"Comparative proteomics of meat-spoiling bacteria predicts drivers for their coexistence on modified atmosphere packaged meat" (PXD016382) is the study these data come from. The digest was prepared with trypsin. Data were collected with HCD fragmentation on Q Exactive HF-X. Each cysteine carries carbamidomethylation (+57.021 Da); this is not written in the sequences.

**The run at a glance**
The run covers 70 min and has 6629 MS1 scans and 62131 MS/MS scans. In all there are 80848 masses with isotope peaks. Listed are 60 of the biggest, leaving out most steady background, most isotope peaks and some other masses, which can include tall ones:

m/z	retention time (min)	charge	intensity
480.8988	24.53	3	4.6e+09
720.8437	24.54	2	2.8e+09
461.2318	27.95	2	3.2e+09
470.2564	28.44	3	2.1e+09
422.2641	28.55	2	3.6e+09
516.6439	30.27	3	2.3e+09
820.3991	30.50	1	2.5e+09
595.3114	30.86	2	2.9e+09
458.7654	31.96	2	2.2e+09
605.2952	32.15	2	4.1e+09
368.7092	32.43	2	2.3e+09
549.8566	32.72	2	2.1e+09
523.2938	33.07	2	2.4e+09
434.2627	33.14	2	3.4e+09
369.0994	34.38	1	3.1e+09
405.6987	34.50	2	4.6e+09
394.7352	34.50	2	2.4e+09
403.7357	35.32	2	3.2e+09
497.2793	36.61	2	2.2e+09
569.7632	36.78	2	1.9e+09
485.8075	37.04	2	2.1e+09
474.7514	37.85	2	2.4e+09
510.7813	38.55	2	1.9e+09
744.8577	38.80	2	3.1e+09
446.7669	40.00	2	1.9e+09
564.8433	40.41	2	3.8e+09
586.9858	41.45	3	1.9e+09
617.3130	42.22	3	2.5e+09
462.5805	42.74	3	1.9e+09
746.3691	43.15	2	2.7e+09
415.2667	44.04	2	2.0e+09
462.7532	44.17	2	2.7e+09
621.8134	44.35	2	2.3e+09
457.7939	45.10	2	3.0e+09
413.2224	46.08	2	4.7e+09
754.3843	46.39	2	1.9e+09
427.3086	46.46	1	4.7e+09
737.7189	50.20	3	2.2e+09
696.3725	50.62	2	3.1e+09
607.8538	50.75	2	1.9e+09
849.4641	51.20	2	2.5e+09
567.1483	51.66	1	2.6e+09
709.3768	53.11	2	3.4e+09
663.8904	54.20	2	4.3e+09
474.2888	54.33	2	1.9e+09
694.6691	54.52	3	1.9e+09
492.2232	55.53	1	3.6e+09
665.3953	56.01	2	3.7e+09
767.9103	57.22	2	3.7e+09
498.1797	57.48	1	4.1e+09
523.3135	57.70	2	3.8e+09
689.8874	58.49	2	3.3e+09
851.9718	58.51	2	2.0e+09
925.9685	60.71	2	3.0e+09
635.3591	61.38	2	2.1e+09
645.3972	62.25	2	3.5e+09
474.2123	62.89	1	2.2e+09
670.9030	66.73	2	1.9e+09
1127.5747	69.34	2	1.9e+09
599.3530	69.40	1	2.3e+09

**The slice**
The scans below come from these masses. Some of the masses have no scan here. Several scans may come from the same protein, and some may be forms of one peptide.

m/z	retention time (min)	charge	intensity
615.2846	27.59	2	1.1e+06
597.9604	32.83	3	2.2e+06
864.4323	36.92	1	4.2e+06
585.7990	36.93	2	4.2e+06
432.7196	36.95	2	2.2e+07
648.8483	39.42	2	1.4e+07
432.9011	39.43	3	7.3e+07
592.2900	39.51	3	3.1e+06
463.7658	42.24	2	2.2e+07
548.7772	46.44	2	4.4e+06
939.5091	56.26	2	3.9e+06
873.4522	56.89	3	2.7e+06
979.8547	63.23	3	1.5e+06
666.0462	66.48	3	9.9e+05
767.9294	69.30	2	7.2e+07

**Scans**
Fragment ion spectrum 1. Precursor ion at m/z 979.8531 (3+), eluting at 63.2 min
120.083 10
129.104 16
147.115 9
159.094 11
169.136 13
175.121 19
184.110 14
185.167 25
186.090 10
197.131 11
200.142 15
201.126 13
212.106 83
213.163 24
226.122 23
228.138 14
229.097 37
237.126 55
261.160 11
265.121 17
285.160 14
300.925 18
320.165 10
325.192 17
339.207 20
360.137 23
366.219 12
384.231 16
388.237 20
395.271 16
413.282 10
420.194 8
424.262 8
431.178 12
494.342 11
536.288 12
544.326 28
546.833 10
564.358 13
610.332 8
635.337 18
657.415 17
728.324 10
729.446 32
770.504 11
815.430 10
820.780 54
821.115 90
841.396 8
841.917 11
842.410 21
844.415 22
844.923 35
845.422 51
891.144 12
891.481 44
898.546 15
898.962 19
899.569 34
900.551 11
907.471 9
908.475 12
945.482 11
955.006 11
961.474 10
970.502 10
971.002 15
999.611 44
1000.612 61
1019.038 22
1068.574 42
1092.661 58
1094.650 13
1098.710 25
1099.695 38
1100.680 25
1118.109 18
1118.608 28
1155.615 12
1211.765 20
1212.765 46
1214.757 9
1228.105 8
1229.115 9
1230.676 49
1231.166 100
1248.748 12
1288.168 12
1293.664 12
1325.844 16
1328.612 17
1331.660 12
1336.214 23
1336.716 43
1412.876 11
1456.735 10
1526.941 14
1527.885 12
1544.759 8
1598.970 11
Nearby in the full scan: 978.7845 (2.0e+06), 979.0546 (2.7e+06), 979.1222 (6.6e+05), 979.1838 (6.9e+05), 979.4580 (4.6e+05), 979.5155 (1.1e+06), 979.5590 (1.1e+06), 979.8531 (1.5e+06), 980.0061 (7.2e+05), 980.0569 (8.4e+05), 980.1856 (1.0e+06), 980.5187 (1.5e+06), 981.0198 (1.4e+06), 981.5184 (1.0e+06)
Putative peptide: TYPNPQVVQLISSQIDADRMDYLLR with an M+2 precursor (leaning) / TYPN[Deamidated]PQVVQLISSQIDADRMDYLLR with an M+1 precursor (doubtful)
Either deamidation, or the instrument picked a heavier isotope.
Source protein: HD domain-containing protein (RAK27_09530, A0AAW9K3Y3)
Matched peaks under the best match:
y1 175.12
a2 237.13
b2 265.12
y4 564.36
y14^2 841.92
y23^3 891.14
y23^3+i 891.48
y16^2 955.01
y17^2 1019.04
y18^2 1068.57
y19^2 1118.11
y19^2+i 1118.61
y23^2 1336.21
y23^2+i 1336.72

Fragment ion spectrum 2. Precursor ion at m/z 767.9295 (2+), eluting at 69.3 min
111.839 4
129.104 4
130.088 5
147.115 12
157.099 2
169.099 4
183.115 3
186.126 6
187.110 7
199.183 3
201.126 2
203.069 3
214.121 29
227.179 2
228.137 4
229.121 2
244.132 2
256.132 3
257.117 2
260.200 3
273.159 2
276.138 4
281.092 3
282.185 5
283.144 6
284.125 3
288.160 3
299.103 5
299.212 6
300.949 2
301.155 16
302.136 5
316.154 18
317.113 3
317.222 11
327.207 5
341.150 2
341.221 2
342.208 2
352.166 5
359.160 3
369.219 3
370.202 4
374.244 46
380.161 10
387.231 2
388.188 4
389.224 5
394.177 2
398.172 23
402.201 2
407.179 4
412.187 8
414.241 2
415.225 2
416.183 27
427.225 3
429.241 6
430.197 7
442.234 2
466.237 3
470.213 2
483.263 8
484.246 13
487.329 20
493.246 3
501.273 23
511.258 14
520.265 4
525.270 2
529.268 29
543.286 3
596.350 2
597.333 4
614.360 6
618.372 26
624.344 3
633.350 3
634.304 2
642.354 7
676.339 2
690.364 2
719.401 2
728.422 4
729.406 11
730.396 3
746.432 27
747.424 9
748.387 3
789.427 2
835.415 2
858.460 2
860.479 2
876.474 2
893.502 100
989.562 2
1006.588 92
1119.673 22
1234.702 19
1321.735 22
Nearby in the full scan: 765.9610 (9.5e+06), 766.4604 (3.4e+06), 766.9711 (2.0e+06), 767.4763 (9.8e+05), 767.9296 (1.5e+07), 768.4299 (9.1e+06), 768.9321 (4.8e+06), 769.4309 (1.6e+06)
Putative peptide: GGVSDIIFQMIGGLK (confident)
Source protein: Inosine-5'-monophosphate dehydrogenase (guaB, A0AAW9K2J8)
Matched peaks:
y1-H2O 129.10
y1-NH3 130.09
y1 147.12
int GV 157.10
int VS-H2O 169.10
a3 186.13
int VS 187.11
int II-CO 199.18
int DI-CO 201.13
int SD 203.07
b3 214.12
int II 227.18
int IGG 228.14
int DI 229.12
int GVS 244.13
y2 260.20
a4 273.16
int FQ 276.14
b4-H2O 283.14
int VSD-H2O 284.13
y3-H2O 299.21
b4 301.16
int VSD 302.14
int SDI 316.15
y3 317.22
int IGGL 341.22
int DII 342.21
int GVSD 359.16
y4 374.24
a5 388.19
int IFQ 389.22
b5-H2O 398.17
int FQM 407.18
int VSDI 415.23
b5 416.18
int SDII 429.24
y5 487.33
a6 501.27
b6-H2O 511.26
int IFQM 520.27
b6 529.27
a7 614.36
y6 618.37
b7-H2O 624.34
b7 642.35
y7-NH3 729.41
y7 746.43
b8 789.43
y8-NH3 876.47
y8 893.50
y9-NH3 989.56
y9 1006.59
y10 1119.67
y11 1234.70
y12 1321.74

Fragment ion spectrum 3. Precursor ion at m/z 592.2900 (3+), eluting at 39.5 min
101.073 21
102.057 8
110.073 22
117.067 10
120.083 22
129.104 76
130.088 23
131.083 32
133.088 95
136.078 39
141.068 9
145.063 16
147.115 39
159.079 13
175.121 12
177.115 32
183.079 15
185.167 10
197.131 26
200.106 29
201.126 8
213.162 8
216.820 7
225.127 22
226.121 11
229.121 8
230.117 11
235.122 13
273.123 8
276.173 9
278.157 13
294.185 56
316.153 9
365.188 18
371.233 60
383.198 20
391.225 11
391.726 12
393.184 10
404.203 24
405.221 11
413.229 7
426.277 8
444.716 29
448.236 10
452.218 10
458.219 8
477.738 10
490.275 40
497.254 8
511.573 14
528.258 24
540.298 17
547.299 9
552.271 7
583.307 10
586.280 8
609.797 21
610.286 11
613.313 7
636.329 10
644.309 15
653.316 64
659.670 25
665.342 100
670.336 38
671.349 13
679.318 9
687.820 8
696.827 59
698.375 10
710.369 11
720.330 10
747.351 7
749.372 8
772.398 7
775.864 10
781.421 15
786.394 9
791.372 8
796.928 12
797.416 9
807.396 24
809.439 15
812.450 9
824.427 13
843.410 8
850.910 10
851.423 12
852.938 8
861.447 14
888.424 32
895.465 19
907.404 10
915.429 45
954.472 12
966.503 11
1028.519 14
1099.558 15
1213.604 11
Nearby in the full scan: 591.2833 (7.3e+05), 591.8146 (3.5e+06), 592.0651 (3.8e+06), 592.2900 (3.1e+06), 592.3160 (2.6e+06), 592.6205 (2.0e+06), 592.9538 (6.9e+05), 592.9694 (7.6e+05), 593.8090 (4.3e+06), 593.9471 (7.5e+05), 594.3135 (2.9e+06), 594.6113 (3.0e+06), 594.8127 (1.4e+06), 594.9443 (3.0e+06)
Putative peptide: [Gln->pyro-Glu]-QLGTSSYTFHGAEHTR (fairly confident)
Source protein: HD domain-containing protein (RAK27_09530, A0AAW9K3Y3)
Matched peaks:
Q immonium 101.07
E immonium 102.06
H immonium 110.07
F immonium 120.08
Y immonium 136.08
y1 175.12
a2 197.13
b2 225.13
y2 276.17
b4-H2O 365.19
b4 383.20
y7^2 404.20
y3 413.23
b5-H2O 452.22
y8^2 477.74
y9^2 528.26
precursor-H2O^3 586.28
y10^2 609.80
y5 613.31
y11-H2O^2 644.31
y11^2 653.32
y6 670.34
y12-H2O^2 687.82
y12^2 696.83
b7 720.33
y13^2 747.35
y14^2 775.86
y7 807.40
y8 954.47

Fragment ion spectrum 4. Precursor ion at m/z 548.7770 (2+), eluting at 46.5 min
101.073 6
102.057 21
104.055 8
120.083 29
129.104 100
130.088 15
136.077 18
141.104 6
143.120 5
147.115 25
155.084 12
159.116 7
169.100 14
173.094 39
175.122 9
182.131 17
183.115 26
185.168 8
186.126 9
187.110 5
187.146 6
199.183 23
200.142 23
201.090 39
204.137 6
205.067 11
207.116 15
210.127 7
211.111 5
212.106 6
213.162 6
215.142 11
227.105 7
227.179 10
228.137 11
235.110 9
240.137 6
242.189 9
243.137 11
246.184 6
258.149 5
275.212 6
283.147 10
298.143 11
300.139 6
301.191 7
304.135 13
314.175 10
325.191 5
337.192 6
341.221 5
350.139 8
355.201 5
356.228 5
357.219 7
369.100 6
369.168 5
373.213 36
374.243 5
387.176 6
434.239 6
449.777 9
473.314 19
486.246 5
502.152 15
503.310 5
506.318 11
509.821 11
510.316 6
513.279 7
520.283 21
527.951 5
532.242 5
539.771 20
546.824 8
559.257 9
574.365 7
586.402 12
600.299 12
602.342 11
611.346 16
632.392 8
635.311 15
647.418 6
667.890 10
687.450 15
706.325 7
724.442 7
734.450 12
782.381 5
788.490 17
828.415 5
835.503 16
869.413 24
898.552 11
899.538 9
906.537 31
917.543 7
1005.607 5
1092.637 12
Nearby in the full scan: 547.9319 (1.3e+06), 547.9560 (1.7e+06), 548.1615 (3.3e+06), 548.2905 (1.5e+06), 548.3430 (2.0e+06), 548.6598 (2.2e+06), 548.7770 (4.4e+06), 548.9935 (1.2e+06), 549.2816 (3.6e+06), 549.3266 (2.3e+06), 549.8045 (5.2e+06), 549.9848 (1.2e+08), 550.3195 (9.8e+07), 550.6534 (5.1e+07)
Putative peptide: QVSFDFPEK (confident)
Source protein: HD domain-containing protein (RAK27_09530, A0AAW9K3Y3)
Matched peaks:
a1 101.07
E immonium 102.06
F immonium 120.08
y1-H2O 129.10
y1-NH3 130.09
y1 147.12
a2 200.14
b2-H2O 210.13
b2-NH3 211.11
b2 228.14
y2-H2O 258.15
b3-NH3 298.14
int SFD 350.14
y3-H2O 355.20
y3 373.21
y4 520.28
precursor-H2O^2 539.77
b5-H2O 559.26
y5 635.31
b6-H2O 706.33
y6 782.38
y7 869.41

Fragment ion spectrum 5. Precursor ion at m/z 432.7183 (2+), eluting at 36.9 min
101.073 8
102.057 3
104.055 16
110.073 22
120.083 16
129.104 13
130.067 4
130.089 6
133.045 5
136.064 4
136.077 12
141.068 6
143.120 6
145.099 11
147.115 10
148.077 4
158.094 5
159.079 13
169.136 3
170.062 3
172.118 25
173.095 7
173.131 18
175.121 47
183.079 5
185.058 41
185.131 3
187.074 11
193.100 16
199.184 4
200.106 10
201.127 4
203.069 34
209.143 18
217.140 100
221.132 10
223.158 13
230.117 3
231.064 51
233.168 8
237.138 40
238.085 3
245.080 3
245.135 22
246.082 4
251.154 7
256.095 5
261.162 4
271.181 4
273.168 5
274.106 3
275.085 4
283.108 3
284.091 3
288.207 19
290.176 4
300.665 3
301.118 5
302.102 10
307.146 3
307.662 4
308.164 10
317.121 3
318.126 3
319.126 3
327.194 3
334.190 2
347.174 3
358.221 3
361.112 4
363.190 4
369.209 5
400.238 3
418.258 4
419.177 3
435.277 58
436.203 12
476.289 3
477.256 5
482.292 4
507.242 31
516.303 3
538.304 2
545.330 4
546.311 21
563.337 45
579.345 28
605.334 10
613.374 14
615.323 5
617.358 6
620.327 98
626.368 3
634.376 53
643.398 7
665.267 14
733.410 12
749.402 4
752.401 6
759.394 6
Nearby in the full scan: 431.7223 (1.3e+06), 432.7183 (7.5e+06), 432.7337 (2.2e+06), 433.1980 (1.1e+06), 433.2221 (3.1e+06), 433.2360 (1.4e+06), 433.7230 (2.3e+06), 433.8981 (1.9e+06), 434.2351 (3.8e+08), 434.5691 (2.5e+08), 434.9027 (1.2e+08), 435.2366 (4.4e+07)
Putative peptide: DDAQFIR (confident)
Source protein: Inosine-5'-monophosphate dehydrogenase (guaB, A0AAW9K2J8)
Matched peaks:
Q immonium 101.07
F immonium 120.08
y1-NH3 158.09
y1 175.12
a2 203.07
b2 231.06
y2-NH3 271.18
a3 274.11
b3-H2O 284.09
y2 288.21
b3 302.10
int AQF 347.17
y3 435.28
y4-H2O 545.33
y4-NH3 546.31
y4 563.34
y5 634.38
y6 749.40
Probably co-isolated: MILATCR/2 at m/z 432.73, with b2 245.14, b3 358.22, y3 436.20, y4 507.24, y5 620.33, y6 733.41

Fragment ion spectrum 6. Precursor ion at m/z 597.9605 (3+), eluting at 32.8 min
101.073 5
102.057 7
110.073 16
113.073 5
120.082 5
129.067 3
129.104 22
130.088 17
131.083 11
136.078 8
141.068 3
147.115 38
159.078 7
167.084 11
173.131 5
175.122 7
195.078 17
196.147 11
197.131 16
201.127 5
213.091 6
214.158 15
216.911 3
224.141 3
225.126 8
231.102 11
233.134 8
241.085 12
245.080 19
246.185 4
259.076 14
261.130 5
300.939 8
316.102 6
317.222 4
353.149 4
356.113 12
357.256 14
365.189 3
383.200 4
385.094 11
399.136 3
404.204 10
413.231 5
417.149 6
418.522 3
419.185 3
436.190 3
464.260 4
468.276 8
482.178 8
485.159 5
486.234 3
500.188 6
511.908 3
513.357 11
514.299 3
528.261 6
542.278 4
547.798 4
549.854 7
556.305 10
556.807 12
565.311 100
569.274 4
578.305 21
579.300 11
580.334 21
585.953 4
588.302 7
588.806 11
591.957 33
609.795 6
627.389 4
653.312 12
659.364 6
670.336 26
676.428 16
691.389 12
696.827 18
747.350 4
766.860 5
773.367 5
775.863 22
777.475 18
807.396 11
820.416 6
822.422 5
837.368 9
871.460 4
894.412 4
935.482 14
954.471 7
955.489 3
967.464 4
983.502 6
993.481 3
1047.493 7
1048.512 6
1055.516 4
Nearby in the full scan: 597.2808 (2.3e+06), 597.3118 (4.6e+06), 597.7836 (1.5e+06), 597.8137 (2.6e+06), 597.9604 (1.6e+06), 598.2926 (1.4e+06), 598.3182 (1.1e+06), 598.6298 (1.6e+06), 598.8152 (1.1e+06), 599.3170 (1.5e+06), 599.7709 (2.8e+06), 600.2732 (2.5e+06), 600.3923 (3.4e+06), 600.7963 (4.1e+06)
Relative to scan 3, this peptide measures about 17.01 Da heavier. The peaks in common include scan 3's y7^2, y8, y9^2, y10^2, y11^2, y12^2, y13^2 and y14^2.
Putative peptide: QLGTSSYTFHGAEHTR (confident)
Source protein: HD domain-containing protein (RAK27_09530, A0AAW9K3Y3)
Matched peaks:
a1 101.07
E immonium 102.06
H immonium 110.07
F immonium 120.08
Y immonium 136.08
y1 175.12
a2 214.16
b2-H2O 224.14
b2-NH3 225.13
b4-NH3 383.20
y7^2 404.20
y3 413.23
y9^2 528.26
y4 542.28
precursor-H2O^3 591.96
y10^2 609.80
y11^2 653.31
y6 670.34
y12^2 696.83
y13^2 747.35
y14-H2O^2 766.86
y14^2 775.86
y7 807.40
y8 954.47
b9-H2O 967.46
y9 1055.52

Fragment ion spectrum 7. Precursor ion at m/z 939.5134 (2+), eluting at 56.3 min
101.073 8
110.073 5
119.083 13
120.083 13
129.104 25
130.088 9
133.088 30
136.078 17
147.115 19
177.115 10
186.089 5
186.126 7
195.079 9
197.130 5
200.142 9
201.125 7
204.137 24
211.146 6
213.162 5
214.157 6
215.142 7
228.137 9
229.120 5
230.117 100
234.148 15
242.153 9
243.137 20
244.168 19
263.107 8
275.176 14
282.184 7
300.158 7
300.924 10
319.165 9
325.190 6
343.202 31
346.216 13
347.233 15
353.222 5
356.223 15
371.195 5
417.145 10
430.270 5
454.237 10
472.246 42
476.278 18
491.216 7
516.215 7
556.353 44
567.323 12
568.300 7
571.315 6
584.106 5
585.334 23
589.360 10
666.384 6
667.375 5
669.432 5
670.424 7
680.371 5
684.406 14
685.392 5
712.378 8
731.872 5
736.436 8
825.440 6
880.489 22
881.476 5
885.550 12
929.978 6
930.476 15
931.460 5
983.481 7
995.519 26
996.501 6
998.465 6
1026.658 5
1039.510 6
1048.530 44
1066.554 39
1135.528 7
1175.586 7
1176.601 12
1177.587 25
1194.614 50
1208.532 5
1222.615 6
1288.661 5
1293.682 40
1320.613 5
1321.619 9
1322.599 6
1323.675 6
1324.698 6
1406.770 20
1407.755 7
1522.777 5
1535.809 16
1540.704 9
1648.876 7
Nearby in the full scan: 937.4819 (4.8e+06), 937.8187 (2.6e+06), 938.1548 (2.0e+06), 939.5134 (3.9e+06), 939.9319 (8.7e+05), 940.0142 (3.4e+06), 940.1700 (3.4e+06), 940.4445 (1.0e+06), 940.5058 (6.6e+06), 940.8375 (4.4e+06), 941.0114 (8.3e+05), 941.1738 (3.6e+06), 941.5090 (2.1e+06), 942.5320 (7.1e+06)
Putative peptide: TQIELVQADGSFIELSK (confident)
Source protein: HD domain-containing protein (RAK27_09530, A0AAW9K3Y3)
Matched peaks:
Q immonium 101.07
F immonium 120.08
y1-H2O 129.10
y1-NH3 130.09
y1 147.12
int VQ-CO 200.14
int LS 201.13
int LV 213.16
int QI-CO 214.16
int IE-CO 215.14
int VQ 228.14
b2 230.12
y2 234.15
int QI 242.15
int IE 243.14
b3-H2O 325.19
b3 343.20
y3 347.23
int IEL 356.22
int QIE 371.20
b4-H2O 454.24
b4 472.25
y4 476.28
b5-H2O 567.32
b5-NH3 568.30
b5 585.33
y5 589.36
b6-H2O 666.38
b6-NH3 667.38
b6 684.41
y6 736.44
y8 880.49
y9 995.52
y10 1066.55
y11-H2O 1176.60
y11-NH3 1177.59
y11 1194.61
y12 1293.68
y13 1406.77
y14 1535.81

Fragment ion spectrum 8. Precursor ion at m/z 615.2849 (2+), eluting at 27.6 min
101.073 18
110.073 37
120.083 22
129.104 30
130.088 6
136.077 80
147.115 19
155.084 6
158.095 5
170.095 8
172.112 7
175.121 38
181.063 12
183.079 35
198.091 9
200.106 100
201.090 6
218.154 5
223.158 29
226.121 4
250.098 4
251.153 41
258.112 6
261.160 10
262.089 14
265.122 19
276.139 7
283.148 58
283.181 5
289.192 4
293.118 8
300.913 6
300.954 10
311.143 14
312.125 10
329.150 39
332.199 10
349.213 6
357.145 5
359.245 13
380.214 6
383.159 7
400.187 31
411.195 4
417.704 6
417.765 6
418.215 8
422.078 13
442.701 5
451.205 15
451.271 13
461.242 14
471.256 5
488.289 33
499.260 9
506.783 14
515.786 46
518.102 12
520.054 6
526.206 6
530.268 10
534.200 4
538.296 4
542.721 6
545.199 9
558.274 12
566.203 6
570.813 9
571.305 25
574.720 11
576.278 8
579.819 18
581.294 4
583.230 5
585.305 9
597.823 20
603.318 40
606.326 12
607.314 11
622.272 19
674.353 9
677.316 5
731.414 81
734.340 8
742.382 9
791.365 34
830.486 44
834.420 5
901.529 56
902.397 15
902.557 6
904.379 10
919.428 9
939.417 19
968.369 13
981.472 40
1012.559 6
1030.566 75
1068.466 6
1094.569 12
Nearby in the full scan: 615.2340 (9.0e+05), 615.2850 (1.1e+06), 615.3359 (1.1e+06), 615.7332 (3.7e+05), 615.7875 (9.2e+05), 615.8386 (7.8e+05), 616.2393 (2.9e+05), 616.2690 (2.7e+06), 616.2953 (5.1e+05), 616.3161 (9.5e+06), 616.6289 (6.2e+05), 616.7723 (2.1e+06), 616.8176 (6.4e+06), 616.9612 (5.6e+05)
Putative peptide: YFQGGTN[Deamidated]EANK (fairly confident)
Source protein: Inosine-5'-monophosphate dehydrogenase (guaB, A0AAW9K2J8)
Matched peaks:
Q immonium 101.07
F immonium 120.08
y1-H2O 129.10
y1-NH3 130.09
Y immonium 136.08
y1 147.12
y2 261.16
a2 283.15
b2 311.14
y3 332.20
y9-H2O^2 451.21
y4 461.24
y5 576.28
y6 677.32
y7 734.34
y8 791.37
y9-NH3 902.40
y9 919.43

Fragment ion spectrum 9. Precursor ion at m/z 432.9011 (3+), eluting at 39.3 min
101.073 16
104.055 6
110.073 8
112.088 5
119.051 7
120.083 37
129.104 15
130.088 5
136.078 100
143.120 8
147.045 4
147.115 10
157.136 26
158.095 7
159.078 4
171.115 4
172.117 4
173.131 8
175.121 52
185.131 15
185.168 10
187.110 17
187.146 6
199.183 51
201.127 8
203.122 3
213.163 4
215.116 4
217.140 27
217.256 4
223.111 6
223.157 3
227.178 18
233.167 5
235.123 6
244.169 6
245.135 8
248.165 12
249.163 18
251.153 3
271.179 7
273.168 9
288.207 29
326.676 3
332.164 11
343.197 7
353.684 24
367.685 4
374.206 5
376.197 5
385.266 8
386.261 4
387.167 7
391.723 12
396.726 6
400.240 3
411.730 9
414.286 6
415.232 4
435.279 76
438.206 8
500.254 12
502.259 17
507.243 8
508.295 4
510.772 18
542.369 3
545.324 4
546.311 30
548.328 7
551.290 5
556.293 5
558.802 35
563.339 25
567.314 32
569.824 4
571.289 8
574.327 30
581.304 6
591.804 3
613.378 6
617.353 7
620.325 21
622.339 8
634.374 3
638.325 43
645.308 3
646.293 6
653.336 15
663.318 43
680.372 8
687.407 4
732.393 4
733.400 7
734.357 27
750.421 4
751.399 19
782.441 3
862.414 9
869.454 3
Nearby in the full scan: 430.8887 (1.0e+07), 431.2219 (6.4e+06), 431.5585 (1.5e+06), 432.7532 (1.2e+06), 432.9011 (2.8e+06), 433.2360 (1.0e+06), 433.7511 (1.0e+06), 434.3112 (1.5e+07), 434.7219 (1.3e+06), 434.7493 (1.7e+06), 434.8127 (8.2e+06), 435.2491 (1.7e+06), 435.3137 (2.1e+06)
Against scan 5, this peptide measures about 432.26 Da heavier. Recurring here: scan 5's y1, y2, y3, y4 and y5. Moved by the same mass: that scan's b2 to 663.32 (b5 here), b3 to 734.36 (b6 here).
Putative peptide: YLRDDAQFIR (confident)
Source protein: Inosine-5'-monophosphate dehydrogenase (guaB, A0AAW9K2J8)
Matched peaks:
Q immonium 101.07
R-NH3 immonium 112.09
F immonium 120.08
Y immonium 136.08
y1-NH3 158.10
y1 175.12
a2 249.16
y2-NH3 271.18
y2 288.21
b5^2 332.16
b6^2 367.69
int RDD 387.17
y3 435.28
int LRDD 500.25
y8-NH3^2 502.26
y8^2 510.77
y4-H2O 545.32
y4-NH3 546.31
y9-NH3^2 558.80
y4 563.34
y9^2 567.31
y5-NH3 617.35
y5 634.37
b5-H2O 645.31
b5-NH3 646.29
b5 663.32
b6 734.36
b7 862.41

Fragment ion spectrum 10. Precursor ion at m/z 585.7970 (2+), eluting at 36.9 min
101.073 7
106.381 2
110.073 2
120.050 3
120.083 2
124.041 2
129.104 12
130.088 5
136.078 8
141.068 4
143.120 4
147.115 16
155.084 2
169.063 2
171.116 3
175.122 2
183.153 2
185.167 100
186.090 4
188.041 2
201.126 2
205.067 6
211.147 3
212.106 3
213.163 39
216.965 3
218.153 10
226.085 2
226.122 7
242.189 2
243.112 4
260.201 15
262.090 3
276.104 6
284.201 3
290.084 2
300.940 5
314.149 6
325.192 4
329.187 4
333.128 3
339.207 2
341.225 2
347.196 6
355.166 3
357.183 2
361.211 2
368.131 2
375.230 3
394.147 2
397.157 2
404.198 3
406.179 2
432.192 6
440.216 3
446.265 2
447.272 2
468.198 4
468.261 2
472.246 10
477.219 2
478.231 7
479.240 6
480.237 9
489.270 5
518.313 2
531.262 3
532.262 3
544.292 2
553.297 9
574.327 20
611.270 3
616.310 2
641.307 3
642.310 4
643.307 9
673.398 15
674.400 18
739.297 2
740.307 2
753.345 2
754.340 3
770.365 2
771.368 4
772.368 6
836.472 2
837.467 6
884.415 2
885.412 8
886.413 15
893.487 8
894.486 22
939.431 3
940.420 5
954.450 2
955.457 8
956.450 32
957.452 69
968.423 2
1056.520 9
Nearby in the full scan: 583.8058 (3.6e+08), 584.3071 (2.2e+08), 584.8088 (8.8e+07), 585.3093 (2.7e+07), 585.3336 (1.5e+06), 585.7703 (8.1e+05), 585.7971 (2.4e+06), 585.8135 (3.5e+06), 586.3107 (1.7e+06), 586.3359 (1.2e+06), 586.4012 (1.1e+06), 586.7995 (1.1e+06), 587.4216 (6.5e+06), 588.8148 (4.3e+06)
Putative peptide: AGM[Oxidation]GYVGAADLK with an M+2 precursor (confident)
Source protein: Inosine-5'-monophosphate dehydrogenase (guaB, A0AAW9K2J8)
Matched peaks:
a2 101.07
y1-H2O 129.10
y1-NH3 130.09
Y immonium 136.08
y1 147.12
b3-CH4SO 212.11
y2-H2O 242.19
y2 260.20
b3 276.10
b4 333.13
y3 375.23
b5-CH4SO 432.19
y4 446.27
b6-CH4SO 531.26
b6-CH4SO+i 532.26
y6 574.33
y7 673.40
y7+i 674.40
y8 836.47
y9 893.49
y9+i 894.49

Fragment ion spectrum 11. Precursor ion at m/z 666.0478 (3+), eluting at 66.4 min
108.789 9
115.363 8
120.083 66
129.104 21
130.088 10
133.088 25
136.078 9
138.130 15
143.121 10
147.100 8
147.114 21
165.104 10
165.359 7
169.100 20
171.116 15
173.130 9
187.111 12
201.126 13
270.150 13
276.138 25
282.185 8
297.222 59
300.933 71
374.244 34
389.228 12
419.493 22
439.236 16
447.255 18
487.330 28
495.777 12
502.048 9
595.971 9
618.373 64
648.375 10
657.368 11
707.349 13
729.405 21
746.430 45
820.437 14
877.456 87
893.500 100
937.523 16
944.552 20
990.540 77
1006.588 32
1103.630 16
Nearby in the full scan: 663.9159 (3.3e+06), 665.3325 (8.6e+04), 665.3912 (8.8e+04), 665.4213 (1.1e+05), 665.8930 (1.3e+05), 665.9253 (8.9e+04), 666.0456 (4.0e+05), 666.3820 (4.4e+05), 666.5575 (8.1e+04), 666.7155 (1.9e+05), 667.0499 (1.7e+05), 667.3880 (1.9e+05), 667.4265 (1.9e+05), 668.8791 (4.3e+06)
Compared with scan 2, the neutral mass is about 461.28 Da heavier. Shared peaks include scan 2's y1, y4, y5, y6, y7, y8 and y9. Shifted by that mass: that scan's b5 to 877.46 (b9 here), b6 to 990.54 (b10 here), b7 to 1103.63 (b11 here).
Putative peptide: VAYKGGVSDIIFQMIGGLK (confident)
Source protein: Inosine-5'-monophosphate dehydrogenase (guaB, A0AAW9K2J8)
Matched peaks:
F immonium 120.08
y1-H2O 129.10
y1-NH3 130.09
Y immonium 136.08
a2 143.12
y1 147.11
int VS-H2O 169.10
b2 171.12
int VS 187.11
int FQ 276.14
y4 374.24
b9^2 439.24
y8^2 447.26
y5 487.33
b10^2 495.78
y6 618.37
y7-NH3 729.41
y7 746.43
b9 877.46
y8 893.50
b10 990.54
y9 1006.59
b11 1103.63

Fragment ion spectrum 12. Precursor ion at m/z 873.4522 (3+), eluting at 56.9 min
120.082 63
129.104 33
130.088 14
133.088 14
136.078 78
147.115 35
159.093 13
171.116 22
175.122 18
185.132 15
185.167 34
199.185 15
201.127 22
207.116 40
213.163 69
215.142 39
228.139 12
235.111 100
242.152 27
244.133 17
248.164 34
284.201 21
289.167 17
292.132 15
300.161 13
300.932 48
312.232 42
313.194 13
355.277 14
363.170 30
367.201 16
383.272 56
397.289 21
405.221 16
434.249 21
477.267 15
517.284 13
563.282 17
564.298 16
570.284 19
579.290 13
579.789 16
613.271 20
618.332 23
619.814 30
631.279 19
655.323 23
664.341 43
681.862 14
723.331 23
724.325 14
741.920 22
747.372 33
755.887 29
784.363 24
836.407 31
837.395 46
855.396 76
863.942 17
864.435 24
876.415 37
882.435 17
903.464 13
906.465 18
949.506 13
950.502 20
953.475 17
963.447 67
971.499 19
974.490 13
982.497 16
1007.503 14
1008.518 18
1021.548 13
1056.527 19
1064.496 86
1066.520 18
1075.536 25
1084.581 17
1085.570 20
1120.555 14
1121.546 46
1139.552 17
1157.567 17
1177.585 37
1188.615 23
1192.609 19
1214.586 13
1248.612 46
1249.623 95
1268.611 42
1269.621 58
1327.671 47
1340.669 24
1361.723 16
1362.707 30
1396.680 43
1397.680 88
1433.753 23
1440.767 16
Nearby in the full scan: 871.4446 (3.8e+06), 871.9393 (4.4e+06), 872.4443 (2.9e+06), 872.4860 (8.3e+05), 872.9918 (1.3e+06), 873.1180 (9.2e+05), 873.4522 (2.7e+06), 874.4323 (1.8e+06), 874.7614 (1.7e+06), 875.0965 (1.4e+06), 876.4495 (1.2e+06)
Putative peptide: IFETDHEAITVAIITSEETEVNR with an M+1 precursor (fairly confident)
Source protein: HD domain-containing protein (RAK27_09530, A0AAW9K3Y3)
Matched peaks:
F immonium 120.08
y1 175.12
int VAI 284.20
y2 289.17
b6-H2O^2 363.17
int VAII 397.29
y4 517.28
b10-H2O^2 570.28
b10^2 579.29
b10^2+i 579.79
y5 618.33
b11-H2O^2 619.81
b12-H2O^2 655.32
b12^2 664.34
y6 747.37
y7 876.42
y8 963.45
b9 1056.53
y9 1064.50
b10-H2O 1139.55
b10 1157.57
y10 1177.59
b12 1327.67
y12 1361.72
b13 1440.77

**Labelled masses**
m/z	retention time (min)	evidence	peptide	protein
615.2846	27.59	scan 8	YFQGGTN[Deamidated]EANK	guaB
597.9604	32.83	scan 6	QLGTSSYTFHGAEHTR	HD domain-containing protein (A0AAW9K3Y3)
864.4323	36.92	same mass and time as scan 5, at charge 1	DDAQFIR	guaB
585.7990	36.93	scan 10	AGM[Oxidation]GYVGAADLK with an M+2 precursor	guaB
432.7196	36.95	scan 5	DDAQFIR	guaB
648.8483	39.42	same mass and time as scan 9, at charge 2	YLRDDAQFIR	guaB
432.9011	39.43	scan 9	YLRDDAQFIR	guaB
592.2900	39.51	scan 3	[Gln->pyro-Glu]-QLGTSSYTFHGAEHTR	HD domain-containing protein (A0AAW9K3Y3)
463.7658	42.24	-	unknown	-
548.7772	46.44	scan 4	QVSFDFPEK	HD domain-containing protein (A0AAW9K3Y3)
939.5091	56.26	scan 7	TQIELVQADGSFIELSK	HD domain-containing protein (A0AAW9K3Y3)
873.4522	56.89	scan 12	IFETDHEAITVAIITSEETEVNR with an M+1 precursor	HD domain-containing protein (A0AAW9K3Y3)
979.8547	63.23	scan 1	TYPNPQVVQLISSQIDADRMDYLLR with an M+2 precursor (uncertain)	HD domain-containing protein (A0AAW9K3Y3)
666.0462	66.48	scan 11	VAYKGGVSDIIFQMIGGLK	guaB
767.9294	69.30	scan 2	GGVSDIIFQMIGGLK	guaB

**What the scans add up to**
- Scans 1, 3, 4, 6, 7 and 12: 5 peptides of HD domain-containing protein (RAK27_09530, A0AAW9K3Y3). These scans cover residues 49-64, 125-147, 151-159, 167-191 and 384-400 of its 461 residues.
- Scans 2, 5, 8, 9, 10 and 11: 6 peptides of Inosine-5'-monophosphate dehydrogenase (guaB, A0AAW9K2J8). These scans cover residues 407-417 and 427-467 of its 493 residues.